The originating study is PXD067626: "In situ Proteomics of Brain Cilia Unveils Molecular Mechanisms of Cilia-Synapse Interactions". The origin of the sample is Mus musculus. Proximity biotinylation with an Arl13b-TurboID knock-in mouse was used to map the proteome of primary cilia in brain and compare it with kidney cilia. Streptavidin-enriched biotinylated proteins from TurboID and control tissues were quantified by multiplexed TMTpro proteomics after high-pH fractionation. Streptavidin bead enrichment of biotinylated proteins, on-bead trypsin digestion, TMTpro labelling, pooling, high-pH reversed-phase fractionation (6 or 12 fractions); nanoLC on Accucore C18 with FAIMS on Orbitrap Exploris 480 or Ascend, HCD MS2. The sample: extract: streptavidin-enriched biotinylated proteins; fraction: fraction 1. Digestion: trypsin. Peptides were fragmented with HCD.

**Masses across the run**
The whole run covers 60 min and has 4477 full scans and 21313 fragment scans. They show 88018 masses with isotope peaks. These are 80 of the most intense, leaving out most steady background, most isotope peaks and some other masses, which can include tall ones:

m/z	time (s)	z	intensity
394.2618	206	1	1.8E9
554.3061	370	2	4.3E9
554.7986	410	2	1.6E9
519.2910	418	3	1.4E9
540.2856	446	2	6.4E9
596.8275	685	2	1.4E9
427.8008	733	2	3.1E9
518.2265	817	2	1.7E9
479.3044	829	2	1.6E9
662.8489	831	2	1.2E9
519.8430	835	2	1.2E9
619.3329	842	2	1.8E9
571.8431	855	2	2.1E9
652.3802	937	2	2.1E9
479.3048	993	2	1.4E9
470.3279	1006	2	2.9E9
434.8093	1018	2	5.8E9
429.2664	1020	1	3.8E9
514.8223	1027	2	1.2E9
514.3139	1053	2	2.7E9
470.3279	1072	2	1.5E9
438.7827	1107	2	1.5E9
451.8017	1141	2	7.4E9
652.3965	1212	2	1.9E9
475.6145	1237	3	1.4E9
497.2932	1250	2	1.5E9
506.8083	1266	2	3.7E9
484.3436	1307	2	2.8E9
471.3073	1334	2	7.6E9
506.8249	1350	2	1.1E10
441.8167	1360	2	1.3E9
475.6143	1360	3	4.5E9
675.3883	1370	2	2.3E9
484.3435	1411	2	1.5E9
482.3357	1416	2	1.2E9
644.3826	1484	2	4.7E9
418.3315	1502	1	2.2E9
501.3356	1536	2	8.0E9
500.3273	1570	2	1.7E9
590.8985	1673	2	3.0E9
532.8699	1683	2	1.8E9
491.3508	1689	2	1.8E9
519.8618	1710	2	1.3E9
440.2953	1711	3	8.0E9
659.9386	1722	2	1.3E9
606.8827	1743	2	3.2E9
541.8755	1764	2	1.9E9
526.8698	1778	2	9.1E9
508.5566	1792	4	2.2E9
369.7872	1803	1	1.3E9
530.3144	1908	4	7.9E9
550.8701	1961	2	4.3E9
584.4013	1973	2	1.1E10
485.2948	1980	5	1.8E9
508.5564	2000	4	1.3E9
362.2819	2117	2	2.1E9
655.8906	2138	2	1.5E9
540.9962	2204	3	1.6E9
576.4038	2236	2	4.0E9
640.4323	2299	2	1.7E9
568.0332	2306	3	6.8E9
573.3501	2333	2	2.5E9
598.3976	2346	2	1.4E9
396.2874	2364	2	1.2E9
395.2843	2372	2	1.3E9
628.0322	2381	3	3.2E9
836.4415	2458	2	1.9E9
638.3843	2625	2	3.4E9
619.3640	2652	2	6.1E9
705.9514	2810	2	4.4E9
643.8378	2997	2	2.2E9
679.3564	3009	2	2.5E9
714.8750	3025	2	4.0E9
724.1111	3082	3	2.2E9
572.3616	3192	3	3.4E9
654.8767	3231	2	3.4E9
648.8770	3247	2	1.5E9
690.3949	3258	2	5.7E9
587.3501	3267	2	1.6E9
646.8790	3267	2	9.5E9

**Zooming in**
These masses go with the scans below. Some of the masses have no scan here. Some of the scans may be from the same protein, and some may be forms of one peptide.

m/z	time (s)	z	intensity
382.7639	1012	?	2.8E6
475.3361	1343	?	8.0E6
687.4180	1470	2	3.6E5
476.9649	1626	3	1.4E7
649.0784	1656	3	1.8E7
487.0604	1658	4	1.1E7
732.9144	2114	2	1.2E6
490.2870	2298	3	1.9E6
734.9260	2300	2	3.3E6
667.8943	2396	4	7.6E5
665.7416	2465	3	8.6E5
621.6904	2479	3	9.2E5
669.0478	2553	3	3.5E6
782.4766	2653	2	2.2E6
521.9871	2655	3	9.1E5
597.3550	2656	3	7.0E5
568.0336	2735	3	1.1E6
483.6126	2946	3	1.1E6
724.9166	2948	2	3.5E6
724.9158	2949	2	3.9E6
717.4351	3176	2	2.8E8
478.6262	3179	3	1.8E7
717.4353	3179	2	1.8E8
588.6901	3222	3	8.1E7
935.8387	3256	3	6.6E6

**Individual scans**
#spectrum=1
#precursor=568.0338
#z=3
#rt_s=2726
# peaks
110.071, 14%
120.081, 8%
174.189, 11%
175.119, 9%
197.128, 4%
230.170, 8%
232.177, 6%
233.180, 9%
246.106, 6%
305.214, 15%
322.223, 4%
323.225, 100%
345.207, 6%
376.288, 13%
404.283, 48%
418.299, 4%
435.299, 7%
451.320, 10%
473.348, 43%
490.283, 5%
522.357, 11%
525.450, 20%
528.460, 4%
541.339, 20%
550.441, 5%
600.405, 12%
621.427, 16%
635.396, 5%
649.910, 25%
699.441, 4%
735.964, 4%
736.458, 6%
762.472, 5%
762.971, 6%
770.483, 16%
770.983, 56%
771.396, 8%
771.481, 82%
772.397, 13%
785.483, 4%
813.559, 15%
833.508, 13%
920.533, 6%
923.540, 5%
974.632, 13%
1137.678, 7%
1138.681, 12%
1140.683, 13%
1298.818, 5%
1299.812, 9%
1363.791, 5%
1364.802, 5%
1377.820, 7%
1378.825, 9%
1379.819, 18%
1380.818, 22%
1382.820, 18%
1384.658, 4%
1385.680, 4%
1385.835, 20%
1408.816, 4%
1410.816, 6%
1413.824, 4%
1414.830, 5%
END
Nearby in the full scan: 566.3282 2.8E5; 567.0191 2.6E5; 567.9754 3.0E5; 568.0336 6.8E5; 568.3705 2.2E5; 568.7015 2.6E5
Annotation: 451.32 is y1, 522.36 is y2, 621.43 is y3, 736.46 is y4, 833.51 is y5, 1298.82 is y9, 649.91 is y9^2+, 404.28 is b1, 600.41 is b3, 435.30 is b5^2+, 541.34 is b7^2+, 376.29 is a1, 305.21 is tag ion
Suggested sequence: [TMTpro]-VPVIRPDVAK[TMTpro] - 99%
Source protein: Propionyl-CoA carboxylase alpha chain, mitochondrial (Pcca, Q91ZA3)

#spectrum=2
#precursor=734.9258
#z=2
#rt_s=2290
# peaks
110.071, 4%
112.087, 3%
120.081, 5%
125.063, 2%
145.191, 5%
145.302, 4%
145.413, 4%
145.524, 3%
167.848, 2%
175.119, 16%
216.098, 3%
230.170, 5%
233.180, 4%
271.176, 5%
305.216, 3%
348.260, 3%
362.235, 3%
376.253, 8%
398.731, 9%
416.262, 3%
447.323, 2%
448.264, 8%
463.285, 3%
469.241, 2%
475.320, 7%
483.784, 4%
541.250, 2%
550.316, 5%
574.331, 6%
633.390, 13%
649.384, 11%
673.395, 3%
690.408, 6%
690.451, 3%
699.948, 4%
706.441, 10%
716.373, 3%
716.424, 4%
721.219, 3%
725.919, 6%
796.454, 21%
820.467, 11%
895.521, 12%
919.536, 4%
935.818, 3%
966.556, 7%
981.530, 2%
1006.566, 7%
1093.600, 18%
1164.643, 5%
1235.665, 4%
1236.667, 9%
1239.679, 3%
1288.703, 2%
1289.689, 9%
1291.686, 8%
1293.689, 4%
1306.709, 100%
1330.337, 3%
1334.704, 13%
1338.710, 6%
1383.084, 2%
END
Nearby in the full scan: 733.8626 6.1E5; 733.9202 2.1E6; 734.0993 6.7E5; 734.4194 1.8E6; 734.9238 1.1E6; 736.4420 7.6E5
Annotation: 175.12 is y1, 416.26 is y3, 574.33 is y5, 673.40 is y6, 820.47 is y7, 919.54 is y8, 1006.57 is y9, 1093.60 is y10, 376.25 is b1, 463.29 is b2, 550.32 is b3, 649.38 is b4, 796.45 is b5, 895.52 is b6, 966.56 is b7, 271.18 is y2-NH3, 348.26 is a1, 725.92 is prec-H2O^2+, 112.09 is imm R-NH3, 120.08 is imm F, 305.22 is tag ion
Suggested sequence: [TMTpro]-ASSVFVASQLR - 99%
Source protein: Propionyl-CoA carboxylase alpha chain, mitochondrial (Pcca, Q91ZA3)

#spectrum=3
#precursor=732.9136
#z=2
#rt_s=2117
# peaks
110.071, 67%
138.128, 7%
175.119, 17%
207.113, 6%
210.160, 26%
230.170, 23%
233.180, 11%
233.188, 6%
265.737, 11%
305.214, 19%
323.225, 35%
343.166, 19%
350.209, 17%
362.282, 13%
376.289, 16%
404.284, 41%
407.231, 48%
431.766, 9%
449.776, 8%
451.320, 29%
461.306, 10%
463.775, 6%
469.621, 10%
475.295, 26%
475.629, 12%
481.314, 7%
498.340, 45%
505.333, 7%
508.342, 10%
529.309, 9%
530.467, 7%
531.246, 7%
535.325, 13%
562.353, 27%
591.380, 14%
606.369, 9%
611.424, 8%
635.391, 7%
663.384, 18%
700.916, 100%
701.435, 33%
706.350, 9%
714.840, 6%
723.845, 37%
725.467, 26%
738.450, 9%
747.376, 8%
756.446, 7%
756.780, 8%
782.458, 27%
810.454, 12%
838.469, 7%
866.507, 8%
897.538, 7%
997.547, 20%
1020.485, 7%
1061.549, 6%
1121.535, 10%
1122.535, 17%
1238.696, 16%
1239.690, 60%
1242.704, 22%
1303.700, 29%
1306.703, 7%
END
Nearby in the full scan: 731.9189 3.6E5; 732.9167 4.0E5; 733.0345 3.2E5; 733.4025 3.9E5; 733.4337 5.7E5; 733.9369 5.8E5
Annotation: 451.32 is y1, 508.34 is y2, 1061.55 is y6, 404.28 is b1, 535.33 is b2, 663.38 is b3, 810.45 is b4, 591.38 is y3-CH4SO, 738.45 is y4-CH4SO, 866.51 is y5-CH4SO, 997.55 is y6-CH4SO, 376.29 is a1, 635.39 is a3, 782.46 is a4, 700.92 is prec-CH4SO^2+, 305.21 is tag ion
Suggested sequence: [TMTpro]-VMQFM[Oxidation]GK[TMTpro] - 90%
Source protein: Sulfotransferase 1C2 (Sult1c2, Q9D939)

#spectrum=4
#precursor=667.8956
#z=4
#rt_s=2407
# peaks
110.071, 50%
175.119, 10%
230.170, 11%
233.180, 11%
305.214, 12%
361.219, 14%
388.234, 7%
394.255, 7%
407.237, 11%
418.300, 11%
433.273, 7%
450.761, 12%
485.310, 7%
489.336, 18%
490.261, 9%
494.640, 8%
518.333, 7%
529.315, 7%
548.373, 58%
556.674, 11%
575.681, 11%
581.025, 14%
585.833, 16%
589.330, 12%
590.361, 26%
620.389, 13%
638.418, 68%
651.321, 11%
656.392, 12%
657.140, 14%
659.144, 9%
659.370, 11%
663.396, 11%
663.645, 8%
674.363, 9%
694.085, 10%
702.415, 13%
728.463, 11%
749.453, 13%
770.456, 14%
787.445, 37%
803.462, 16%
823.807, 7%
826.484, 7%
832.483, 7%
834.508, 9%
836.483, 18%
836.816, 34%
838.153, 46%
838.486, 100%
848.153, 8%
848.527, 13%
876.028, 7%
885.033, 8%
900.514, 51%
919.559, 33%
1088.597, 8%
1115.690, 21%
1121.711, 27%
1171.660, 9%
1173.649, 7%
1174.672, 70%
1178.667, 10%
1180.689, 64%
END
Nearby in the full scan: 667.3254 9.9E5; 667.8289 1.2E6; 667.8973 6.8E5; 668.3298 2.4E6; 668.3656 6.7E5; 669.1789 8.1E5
Annotation: 175.12 is y1, 361.22 is y3, 490.26 is y4, 589.33 is y5, 702.42 is y6, 803.46 is y7, 900.51 is y8, 450.76 is y8^2+, 1088.60 is y10, 494.64 is b7^3+, 834.51 is b9^2+, 556.67 is b9^3+, 885.03 is b10^2+, 590.36 is b10^3+, 656.39 is b12^3+, 694.09 is b13^3+, 620.39 is b5-NH3^2+, 876.03 is b10-H2O^2+, 663.40 is prec-H2O^4+, 663.65 is prec-NH3^4+, 305.21 is tag ion
Suggested sequence: [TMTpro]-YTRK[TMTpro]VPQVSTPTLVEVSR - 95%
Source protein: Albumin (ALB, P02769, Bos taurus), a common contaminant

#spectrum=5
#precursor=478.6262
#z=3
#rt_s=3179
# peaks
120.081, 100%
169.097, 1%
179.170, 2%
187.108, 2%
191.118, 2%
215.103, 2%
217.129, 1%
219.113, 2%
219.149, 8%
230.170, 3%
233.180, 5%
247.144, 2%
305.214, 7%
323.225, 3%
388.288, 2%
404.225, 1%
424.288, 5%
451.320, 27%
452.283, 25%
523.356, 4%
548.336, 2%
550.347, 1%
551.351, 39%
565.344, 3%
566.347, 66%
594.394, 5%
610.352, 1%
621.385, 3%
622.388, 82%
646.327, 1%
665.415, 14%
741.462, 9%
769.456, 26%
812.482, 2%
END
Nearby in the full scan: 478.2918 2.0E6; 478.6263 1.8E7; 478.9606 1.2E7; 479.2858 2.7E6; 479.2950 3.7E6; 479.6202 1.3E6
Annotation: 451.32 is y1, 566.35 is y2, 665.42 is y3, 812.48 is y4, 452.28 is b1, 551.35 is b2, 622.39 is b3, 769.46 is b4, 548.34 is y2-H2O, 424.29 is a1, 523.36 is a2, 594.39 is a3, 741.46 is a4, 187.11 is internal VD-CO, 191.12 is internal AF-CO, 215.10 is internal VD, 219.11 is internal AF, 219.15 is internal FV-CO, 247.14 is internal FV, 120.08 is imm F, 305.21 is tag ion
Suggested sequence: [TMTpro]-FVAFVDK[TMTpro] - 99%
Source protein: Albumin (ALB, P02769, Bos taurus), a common contaminant

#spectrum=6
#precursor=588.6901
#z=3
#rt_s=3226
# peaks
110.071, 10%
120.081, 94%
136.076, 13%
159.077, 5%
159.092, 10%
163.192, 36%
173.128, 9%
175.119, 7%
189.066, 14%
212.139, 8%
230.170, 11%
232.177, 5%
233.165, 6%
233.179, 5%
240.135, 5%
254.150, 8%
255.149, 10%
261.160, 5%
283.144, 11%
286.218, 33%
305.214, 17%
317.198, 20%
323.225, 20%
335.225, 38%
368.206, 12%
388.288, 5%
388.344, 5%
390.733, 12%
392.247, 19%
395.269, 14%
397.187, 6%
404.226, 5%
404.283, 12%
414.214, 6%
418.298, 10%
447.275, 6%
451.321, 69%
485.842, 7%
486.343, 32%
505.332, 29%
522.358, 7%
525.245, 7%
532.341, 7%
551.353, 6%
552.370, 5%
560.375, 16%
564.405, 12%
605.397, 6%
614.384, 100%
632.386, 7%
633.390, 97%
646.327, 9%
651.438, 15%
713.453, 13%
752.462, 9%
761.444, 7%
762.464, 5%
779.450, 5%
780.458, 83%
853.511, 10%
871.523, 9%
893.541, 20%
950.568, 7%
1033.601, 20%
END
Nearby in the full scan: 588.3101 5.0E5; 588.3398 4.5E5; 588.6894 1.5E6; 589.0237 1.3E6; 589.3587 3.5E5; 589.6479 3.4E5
Annotation: 451.32 is y1, 614.38 is y2, 713.45 is y3, 871.52 is y5, 392.25 is b1, 505.33 is b2, 633.39 is b3, 780.46 is b4, 893.54 is b5, 950.57 is b6, 853.51 is y5-H2O, 1033.60 is b7-H2O, 605.40 is a3, 752.46 is a4, 159.08 is internal GT, 233.17 is internal FL-CO, 261.16 is internal FL, 120.08 is imm F, 136.08 is imm Y, 305.21 is tag ion
Suggested sequence: [TMTpro]-SIQFLGTVYK[TMTpro] - 99%
Source protein: Propionyl-CoA carboxylase alpha chain, mitochondrial (Pcca, Q91ZA3)

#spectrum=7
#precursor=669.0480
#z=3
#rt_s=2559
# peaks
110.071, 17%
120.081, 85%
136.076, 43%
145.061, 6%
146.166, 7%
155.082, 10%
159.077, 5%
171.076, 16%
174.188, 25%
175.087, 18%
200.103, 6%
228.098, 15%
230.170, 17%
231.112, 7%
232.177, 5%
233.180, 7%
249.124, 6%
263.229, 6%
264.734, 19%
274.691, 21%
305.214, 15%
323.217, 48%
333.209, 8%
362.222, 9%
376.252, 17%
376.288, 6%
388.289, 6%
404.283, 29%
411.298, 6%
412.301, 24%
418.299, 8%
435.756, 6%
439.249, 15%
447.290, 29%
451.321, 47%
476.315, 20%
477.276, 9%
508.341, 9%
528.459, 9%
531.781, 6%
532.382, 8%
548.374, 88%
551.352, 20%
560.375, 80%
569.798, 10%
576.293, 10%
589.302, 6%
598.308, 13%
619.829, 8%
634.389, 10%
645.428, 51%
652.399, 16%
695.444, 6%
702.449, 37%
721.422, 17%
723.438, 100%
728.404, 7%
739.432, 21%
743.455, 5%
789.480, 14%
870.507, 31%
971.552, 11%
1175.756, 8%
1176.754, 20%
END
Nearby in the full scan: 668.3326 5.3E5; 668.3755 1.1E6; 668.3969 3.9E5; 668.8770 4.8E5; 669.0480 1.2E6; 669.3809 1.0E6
Annotation: 451.32 is y1, 548.37 is y2, 274.69 is y2^2+, 645.43 is y3, 323.22 is y3^2+, 702.45 is y4, 789.48 is y5, 376.25 is b1, 447.29 is b2, 560.38 is b3, 723.44 is b4, 870.51 is b5, 971.55 is b6, 532.38 is a3, 695.44 is a4, 145.06 is internal SG, 155.08 is internal GP, 159.08 is internal GT, 231.11 is internal FT-H2O, 249.12 is internal FT, 120.08 is imm F, 136.08 is imm Y, 305.21 is tag ion
Suggested sequence: [TMTpro]-AAIYFTSGTSGPPK[TMTpro] - 99%
Source protein: Acyl-coenzyme A synthetase ACSM2, mitochondrial (Acsm2, Q8K0L3)

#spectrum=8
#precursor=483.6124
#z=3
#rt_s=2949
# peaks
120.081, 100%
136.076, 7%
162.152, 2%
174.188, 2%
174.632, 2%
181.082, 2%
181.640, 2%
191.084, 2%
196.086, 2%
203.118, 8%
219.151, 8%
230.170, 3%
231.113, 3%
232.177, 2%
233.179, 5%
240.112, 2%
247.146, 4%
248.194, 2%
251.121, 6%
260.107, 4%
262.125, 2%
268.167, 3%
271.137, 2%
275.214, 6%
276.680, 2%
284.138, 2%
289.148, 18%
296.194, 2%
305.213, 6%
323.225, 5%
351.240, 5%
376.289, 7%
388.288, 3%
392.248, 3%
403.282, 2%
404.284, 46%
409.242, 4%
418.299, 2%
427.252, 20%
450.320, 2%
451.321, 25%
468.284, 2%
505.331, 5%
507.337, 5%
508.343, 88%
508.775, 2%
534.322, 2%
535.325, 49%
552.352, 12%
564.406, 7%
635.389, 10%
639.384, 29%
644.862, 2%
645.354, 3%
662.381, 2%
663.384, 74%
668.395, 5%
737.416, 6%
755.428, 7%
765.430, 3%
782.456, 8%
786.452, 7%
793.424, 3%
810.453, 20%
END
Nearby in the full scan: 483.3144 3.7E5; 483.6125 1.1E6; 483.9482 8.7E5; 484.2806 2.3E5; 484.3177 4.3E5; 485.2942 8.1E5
Against scan 3, the neutral mass is about 16.00 Da lighter. The peaks in common include scan 3's b1, b2, b3, b4, y1 and y2.
Annotation: 451.32 is y1, 508.34 is y2, 639.38 is y3, 786.45 is y4, 404.28 is b1, 535.33 is b2, 663.38 is b3, 810.45 is b4, 793.42 is b4-NH3, 376.29 is a1, 635.39 is a3, 782.46 is a4, 260.11 is internal MQ, 120.08 is imm F, 305.21 is tag ion
Suggested sequence: [TMTpro]-VMQFMGK[TMTpro] - 99%
Source protein: Sulfotransferase 1C2 (Sult1c2, Q9D939)

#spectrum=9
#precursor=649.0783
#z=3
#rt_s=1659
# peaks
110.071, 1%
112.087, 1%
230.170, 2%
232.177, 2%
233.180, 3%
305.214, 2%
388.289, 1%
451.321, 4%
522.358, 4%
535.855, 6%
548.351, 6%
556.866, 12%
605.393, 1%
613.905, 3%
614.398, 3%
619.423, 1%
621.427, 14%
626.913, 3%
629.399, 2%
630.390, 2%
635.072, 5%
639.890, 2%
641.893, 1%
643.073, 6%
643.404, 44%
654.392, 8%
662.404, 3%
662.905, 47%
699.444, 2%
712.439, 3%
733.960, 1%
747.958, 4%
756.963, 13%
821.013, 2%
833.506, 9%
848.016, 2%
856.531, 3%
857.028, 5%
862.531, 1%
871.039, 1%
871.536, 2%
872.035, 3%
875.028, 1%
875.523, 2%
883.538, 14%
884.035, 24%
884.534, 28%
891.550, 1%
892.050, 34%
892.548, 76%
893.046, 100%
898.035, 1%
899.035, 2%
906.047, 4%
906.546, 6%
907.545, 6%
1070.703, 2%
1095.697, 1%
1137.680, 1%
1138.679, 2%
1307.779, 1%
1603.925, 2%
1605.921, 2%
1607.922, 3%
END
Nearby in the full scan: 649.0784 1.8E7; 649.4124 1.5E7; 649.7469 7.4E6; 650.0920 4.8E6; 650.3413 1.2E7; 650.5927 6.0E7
Relative to scan 1, this peptide measures about 243.13 Da heavier. The peaks in common include scan 1's y1, y2, y3 and y5. Moved by the same mass, divided by the ion's charge: that scan's b5^2+ to 556.87 (b7^2+ here), b7^2+ to 662.91 (b9^2+ here).
Annotation: 451.32 is y1, 522.36 is y2, 621.43 is y3, 833.51 is y5, 699.44 is y10^2+, 548.35 is b2, 556.87 is b7^2+, 605.39 is b8^2+, 662.91 is b9^2+, 712.44 is b10^2+, 747.96 is b11^2+, 630.39 is b3-NH3, 1095.70 is b7-NH3, 1307.78 is b9-NH3, 654.39 is b9-NH3^2+, 619.42 is a3, 643.07 is prec-H2O^3+, 643.40 is prec-NH3^3+, 112.09 is imm R-NH3, 305.21 is tag ion
Suggested sequence: [TMTpro]-SRVPVIRPDVAK[TMTpro] - 99%
Source protein: Propionyl-CoA carboxylase alpha chain, mitochondrial (Pcca, Q91ZA3)

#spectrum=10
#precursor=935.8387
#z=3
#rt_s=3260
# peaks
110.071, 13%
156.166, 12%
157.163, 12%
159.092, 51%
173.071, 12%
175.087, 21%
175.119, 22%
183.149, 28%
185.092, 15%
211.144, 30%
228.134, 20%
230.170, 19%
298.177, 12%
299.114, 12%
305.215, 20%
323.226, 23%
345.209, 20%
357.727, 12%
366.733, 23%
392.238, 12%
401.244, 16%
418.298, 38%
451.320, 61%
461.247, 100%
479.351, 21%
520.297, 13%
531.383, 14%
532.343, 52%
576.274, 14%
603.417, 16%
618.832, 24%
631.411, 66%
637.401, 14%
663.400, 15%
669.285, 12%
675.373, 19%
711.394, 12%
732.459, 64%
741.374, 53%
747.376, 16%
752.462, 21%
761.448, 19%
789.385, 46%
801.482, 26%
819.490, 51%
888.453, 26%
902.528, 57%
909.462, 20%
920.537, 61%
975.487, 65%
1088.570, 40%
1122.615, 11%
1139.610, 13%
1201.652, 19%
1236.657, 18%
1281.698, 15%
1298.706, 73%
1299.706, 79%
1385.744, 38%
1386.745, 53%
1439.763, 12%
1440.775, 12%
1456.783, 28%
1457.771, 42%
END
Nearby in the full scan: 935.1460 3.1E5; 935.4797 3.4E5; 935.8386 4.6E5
Annotation: 175.12 is y1, 461.25 is y4, 576.27 is y5, 789.39 is y7, 888.45 is y8, 975.49 is y9, 1088.57 is y10, 1201.65 is y11, 1298.71 is y12, 1385.74 is y13, 1456.78 is y14, 418.30 is b1, 532.34 is b2, 631.41 is b3, 732.46 is b4, 819.49 is b5, 920.54 is b6, 1122.62 is b7, 1236.66 is b8, 1439.76 is y14-NH3, 801.48 is b5-H2O, 902.53 is b6-H2O, 603.42 is a3, 183.15 is internal PL-CO, 185.09 is internal SP, 211.14 is internal PL, 228.13 is internal NL, 298.18 is internal SPL, 159.09 is imm W, 305.22 is tag ion, 1299.71 is y12 isotope, 1386.75 is y13 isotope, 1440.78 is y14-NH3 isotope
Suggested sequence: [TMTpro]-LNVTSTW[Oxidation]NLASPLLSVNVDGTQR - 90%
Source protein: Propionyl-CoA carboxylase alpha chain, mitochondrial (Pcca, Q91ZA3)

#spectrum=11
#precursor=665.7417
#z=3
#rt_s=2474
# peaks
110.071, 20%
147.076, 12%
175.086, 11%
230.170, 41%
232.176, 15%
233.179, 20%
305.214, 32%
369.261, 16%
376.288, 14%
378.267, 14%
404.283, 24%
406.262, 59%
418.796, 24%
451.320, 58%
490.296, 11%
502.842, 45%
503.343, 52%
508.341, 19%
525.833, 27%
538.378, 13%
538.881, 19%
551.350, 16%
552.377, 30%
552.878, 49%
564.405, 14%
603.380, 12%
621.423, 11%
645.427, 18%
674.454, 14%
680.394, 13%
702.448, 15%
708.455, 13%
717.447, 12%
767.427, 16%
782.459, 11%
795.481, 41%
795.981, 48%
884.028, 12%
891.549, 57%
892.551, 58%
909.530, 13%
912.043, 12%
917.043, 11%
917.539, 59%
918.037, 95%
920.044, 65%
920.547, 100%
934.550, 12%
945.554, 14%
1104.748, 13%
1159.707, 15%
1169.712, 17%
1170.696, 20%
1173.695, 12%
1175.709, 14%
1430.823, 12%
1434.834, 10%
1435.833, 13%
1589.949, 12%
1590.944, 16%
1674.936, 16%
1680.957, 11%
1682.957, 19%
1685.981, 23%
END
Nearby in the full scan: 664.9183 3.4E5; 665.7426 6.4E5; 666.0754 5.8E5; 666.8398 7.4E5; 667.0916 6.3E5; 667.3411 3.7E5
Annotation: 451.32 is y1, 508.34 is y2, 621.42 is y3, 708.46 is y4, 525.83 is y7^2+, 1589.95 is y12, 795.48 is y12^2+, 406.26 is b1, 717.45 is b4, 945.55 is b6, 378.27 is a1, 305.21 is tag ion, 795.98 is y12^2+ isotope, 1590.94 is y12 isotope
Suggested sequence: [TMTpro]-TPTLVEVSRSLGK[TMTpro] - 99%
Source protein: Albumin (ALB, P02769, Bos taurus), a common contaminant

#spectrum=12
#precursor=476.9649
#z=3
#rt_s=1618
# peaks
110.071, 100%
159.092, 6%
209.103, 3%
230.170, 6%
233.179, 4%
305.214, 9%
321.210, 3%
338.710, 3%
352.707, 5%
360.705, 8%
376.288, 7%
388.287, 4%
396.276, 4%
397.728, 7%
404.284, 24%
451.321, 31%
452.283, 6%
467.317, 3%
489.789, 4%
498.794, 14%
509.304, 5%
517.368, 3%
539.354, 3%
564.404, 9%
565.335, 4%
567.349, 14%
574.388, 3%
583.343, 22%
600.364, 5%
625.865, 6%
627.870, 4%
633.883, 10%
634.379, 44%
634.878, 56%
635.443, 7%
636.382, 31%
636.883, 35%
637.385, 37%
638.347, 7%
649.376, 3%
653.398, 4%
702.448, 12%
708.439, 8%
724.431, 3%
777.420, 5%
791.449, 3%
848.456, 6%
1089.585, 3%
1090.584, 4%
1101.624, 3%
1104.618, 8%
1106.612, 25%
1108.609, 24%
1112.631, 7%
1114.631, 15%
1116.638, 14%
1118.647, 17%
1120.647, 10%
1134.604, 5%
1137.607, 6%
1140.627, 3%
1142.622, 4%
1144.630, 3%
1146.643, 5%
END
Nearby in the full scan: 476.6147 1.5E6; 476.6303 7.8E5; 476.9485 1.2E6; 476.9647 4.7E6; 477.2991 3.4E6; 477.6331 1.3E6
Annotation: 451.32 is y1, 564.40 is y2, 635.44 is y3, 396.28 is y4^2+, 452.28 is b1, 509.30 is b2, 638.35 is b3, 397.73 is b4^2+, 489.79 is b6^2+, 777.42 is b4-NH3, 848.46 is b5-NH3, 305.21 is tag ion
Suggested sequence: [TMTpro]-FGERALK[TMTpro] - 90%
Source protein: Albumin (ALB, P02769, Bos taurus), a common contaminant

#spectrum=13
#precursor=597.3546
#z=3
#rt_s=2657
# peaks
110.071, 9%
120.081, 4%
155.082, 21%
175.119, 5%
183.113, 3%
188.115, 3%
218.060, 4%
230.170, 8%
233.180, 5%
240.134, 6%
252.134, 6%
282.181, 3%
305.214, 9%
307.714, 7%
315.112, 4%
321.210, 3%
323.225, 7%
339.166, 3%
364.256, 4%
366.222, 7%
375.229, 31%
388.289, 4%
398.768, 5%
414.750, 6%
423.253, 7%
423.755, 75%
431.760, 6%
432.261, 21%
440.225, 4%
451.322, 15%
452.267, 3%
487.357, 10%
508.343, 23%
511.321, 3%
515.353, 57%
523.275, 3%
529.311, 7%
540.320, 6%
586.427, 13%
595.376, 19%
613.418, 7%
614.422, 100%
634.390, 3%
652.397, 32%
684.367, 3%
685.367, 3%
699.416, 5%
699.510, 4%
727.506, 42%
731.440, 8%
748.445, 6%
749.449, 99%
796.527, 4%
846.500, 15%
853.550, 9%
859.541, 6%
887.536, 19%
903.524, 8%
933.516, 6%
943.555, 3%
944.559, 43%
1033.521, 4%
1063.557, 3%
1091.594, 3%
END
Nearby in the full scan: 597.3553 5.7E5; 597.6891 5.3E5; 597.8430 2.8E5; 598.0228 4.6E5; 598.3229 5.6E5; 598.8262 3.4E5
Annotation: 451.32 is y1, 508.34 is y2, 595.38 is y3, 652.40 is y4, 749.45 is y5, 375.23 is y5^2+, 846.50 is y6, 423.76 is y6^2+, 903.52 is y7, 452.27 is y7^2+, 1063.56 is y8, 515.35 is b2, 614.42 is b3, 727.51 is b4, 887.54 is b5, 944.56 is b6, 634.39 is y4-H2O, 731.44 is y5-H2O, 366.22 is y5-H2O^2+, 414.75 is y6-H2O^2+, 523.28 is y8-H2O^2+, 487.36 is a2, 586.43 is a3, 699.51 is a4, 859.54 is a5, 155.08 is internal GP, 218.06 is internal C[Carbamidomethyl]G, 252.13 is internal GPP, 315.11 is internal C[Carbamidomethyl]GP, 339.17 is internal PPGS, 305.21 is tag ion
Suggested sequence: [TMTpro]-PLVLC[Carbamidomethyl]GPPGSGK[TMTpro] - 99%
Source protein: Cytoplasmic dynein 1 heavy chain 1 (Dync1h1, Q9JHU4)

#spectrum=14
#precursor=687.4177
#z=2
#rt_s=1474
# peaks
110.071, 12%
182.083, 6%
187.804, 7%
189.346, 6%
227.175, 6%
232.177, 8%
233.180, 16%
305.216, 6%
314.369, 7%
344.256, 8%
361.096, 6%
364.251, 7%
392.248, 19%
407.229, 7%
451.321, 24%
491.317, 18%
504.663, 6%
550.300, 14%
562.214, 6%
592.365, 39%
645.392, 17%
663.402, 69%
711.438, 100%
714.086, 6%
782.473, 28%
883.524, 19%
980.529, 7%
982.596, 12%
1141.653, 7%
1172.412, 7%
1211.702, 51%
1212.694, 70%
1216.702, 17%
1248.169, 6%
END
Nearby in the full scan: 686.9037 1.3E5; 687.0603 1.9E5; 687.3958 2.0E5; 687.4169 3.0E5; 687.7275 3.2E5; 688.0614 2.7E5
Annotation: 451.32 is y1, 711.44 is y3, 782.47 is y4, 883.52 is y5, 982.60 is y6, 392.25 is b1, 491.32 is b2, 592.37 is b3, 663.40 is b4, 645.39 is b4-H2O, 364.25 is a1, 305.22 is tag ion
Suggested sequence: [TMTpro]-SVTAPYK[TMTpro] - 95%
Source protein: Acyl-coenzyme A synthetase ACSM2, mitochondrial (Acsm2, Q8K0L3) (or a close relative)

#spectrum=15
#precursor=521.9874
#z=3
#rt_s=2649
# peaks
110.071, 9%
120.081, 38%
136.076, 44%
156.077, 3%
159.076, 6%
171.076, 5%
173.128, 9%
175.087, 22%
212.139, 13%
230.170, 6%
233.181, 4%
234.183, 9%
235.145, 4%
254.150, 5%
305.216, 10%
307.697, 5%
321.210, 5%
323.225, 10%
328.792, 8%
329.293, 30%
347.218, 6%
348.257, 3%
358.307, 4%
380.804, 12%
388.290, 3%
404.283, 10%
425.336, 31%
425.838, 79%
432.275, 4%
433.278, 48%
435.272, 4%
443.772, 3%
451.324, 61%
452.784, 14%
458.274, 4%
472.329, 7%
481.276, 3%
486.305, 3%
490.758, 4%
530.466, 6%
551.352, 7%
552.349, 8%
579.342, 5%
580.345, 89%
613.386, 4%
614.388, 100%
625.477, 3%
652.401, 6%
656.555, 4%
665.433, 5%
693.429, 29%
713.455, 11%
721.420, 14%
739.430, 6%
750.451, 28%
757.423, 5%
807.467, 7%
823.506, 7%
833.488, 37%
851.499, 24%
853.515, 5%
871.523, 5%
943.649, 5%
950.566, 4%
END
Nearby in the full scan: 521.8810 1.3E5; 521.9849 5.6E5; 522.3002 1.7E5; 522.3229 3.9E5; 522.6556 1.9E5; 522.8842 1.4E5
Against scan 6, the neutral mass is about 200.11 Da lighter. Recurring here: that scan's y1, y2, y3 and y5. Shifted by that mass: scan 6's b3 to 433.28 (b1 here), b4 to 580.35 (b2 here), b5 to 693.43 (b3 here), b6 to 750.45 (b4 here).
Annotation: 451.32 is y1, 614.39 is y2, 307.70 is y2^2+, 713.46 is y3, 871.52 is y5, 433.28 is b1, 580.35 is b2, 693.43 is b3, 750.45 is b4, 851.50 is b5, 950.57 is b6, 853.52 is y5-H2O, 833.49 is b5-H2O, 552.35 is a2, 665.43 is a3, 823.51 is a5, 159.08 is internal GT, 120.08 is imm F, 136.08 is imm Y, 305.22 is tag ion
Suggested sequence: [TMTpro]-QFLGTVYK[TMTpro] - 90%
Source protein: Propionyl-CoA carboxylase alpha chain, mitochondrial (Pcca, Q91ZA3)

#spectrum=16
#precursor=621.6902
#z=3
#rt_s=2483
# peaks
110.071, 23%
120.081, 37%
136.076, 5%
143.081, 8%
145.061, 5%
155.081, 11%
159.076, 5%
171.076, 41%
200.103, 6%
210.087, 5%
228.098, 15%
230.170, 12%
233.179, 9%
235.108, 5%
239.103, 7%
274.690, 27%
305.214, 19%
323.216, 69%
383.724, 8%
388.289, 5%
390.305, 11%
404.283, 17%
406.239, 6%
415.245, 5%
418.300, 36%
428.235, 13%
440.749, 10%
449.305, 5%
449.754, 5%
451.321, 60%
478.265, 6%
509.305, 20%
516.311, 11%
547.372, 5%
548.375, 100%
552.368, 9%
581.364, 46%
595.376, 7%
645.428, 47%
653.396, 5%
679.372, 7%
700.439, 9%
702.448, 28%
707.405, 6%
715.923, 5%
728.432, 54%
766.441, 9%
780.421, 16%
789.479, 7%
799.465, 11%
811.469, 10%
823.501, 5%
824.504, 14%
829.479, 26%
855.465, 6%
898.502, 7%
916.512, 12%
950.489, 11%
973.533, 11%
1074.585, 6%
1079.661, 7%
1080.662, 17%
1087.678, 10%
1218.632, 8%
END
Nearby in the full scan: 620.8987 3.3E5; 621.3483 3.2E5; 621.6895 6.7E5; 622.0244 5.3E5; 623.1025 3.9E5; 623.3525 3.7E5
Relative to scan 7, this peptide measures about 142.07 Da lighter. The peaks in common include scan 7's y1, y2, y2^2+, y3, y3^2+, y4 and y5. Shifted by that mass: scan 7's b3 to 418.30 (b1 here), b4 to 581.36 (b2 here), b5 to 728.43 (b3 here), b6 to 829.48 (b4 here).
Annotation: 451.32 is y1, 548.38 is y2, 274.69 is y2^2+, 645.43 is y3, 323.22 is y3^2+, 702.45 is y4, 789.48 is y5, 428.24 is y10^3+, 418.30 is b1, 581.36 is b2, 728.43 is b3, 829.48 is b4, 916.51 is b5, 973.53 is b6, 1074.59 is b7, 1218.63 is b9, 811.47 is b4-H2O, 898.50 is b5-H2O, 390.31 is a1, 700.44 is a3, 145.06 is internal SG, 155.08 is internal GP, 159.08 is internal GT, 120.08 is imm F, 136.08 is imm Y, 305.21 is tag ion
Suggested sequence: [TMTpro]-IYFTSGTSGPPK[TMTpro] - 99%
Source protein: Acyl-coenzyme A synthetase ACSM2, mitochondrial (Acsm2, Q8K0L3)

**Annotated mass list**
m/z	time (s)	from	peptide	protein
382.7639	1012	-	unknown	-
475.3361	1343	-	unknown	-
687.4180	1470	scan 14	[TMTpro]-SVTAPYK[TMTpro]	Acsm2 (or a close relative)
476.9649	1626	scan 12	[TMTpro]-FGERALK[TMTpro]	ALB of Bos taurus, a contaminant
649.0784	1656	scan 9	[TMTpro]-SRVPVIRPDVAK[TMTpro]	Pcca
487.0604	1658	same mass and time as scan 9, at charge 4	[TMTpro]-SRVPVIRPDVAK[TMTpro]	Pcca
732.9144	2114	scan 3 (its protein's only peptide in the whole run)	[TMTpro]-VMQFM[Oxidation]GK[TMTpro]	Sult1c2 (rests on one peptide)
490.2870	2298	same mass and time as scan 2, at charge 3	[TMTpro]-ASSVFVASQLR	Pcca
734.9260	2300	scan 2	[TMTpro]-ASSVFVASQLR	Pcca
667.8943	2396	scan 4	[TMTpro]-YTRK[TMTpro]VPQVSTPTLVEVSR	ALB of Bos taurus, a contaminant
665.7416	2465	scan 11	[TMTpro]-TPTLVEVSRSLGK[TMTpro]	ALB of Bos taurus, a contaminant
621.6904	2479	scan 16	[TMTpro]-IYFTSGTSGPPK[TMTpro]	Acsm2
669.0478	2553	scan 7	[TMTpro]-AAIYFTSGTSGPPK[TMTpro]	Acsm2
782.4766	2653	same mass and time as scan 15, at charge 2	[TMTpro]-QFLGTVYK[TMTpro]	Pcca
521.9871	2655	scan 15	[TMTpro]-QFLGTVYK[TMTpro]	Pcca
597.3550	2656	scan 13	[TMTpro]-PLVLC[Carbamidomethyl]GPPGSGK[TMTpro]	Dync1h1
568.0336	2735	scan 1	[TMTpro]-VPVIRPDVAK[TMTpro]	Pcca
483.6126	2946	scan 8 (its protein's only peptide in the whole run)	[TMTpro]-VMQFMGK[TMTpro]	Sult1c2 (rests on one peptide)
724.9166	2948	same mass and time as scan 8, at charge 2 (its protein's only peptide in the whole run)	[TMTpro]-VMQFMGK[TMTpro]	Sult1c2 (rests on one peptide)
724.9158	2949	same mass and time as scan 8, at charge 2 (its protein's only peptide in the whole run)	[TMTpro]-VMQFMGK[TMTpro]	Sult1c2 (rests on one peptide)
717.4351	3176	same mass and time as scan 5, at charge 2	[TMTpro]-FVAFVDK[TMTpro]	ALB of Bos taurus, a contaminant
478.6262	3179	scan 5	[TMTpro]-FVAFVDK[TMTpro]	ALB of Bos taurus, a contaminant
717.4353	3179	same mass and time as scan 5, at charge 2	[TMTpro]-FVAFVDK[TMTpro]	ALB of Bos taurus, a contaminant
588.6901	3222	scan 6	[TMTpro]-SIQFLGTVYK[TMTpro]	Pcca
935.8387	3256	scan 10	[TMTpro]-LNVTSTW[Oxidation]NLASPLLSVNVDGTQR	Pcca

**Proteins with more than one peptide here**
- Scans 1, 2, 6, 9, 10 and 15: 6 peptides of Propionyl-CoA carboxylase alpha chain, mitochondrial (Pcca, Q91ZA3). These scans cover residues 525-535, 543-554, 586-608 and 622-631 of its 724 residues.
- Scans 4, 5, 11 and 12: 4 peptides of Albumin (ALB, P02769, Bos taurus), a common contaminant. These scans cover residues 229-235, 434-455 and 574-580 of its 607 residues.
- Scans 7, 14 and 16: 3 peptides of Acyl-coenzyme A synthetase ACSM2, mitochondrial (Acsm2, Q8K0L3). These scans cover residues 216-229 and 534-540 of its 575 residues. 1 of the peptides could also come from a close relative.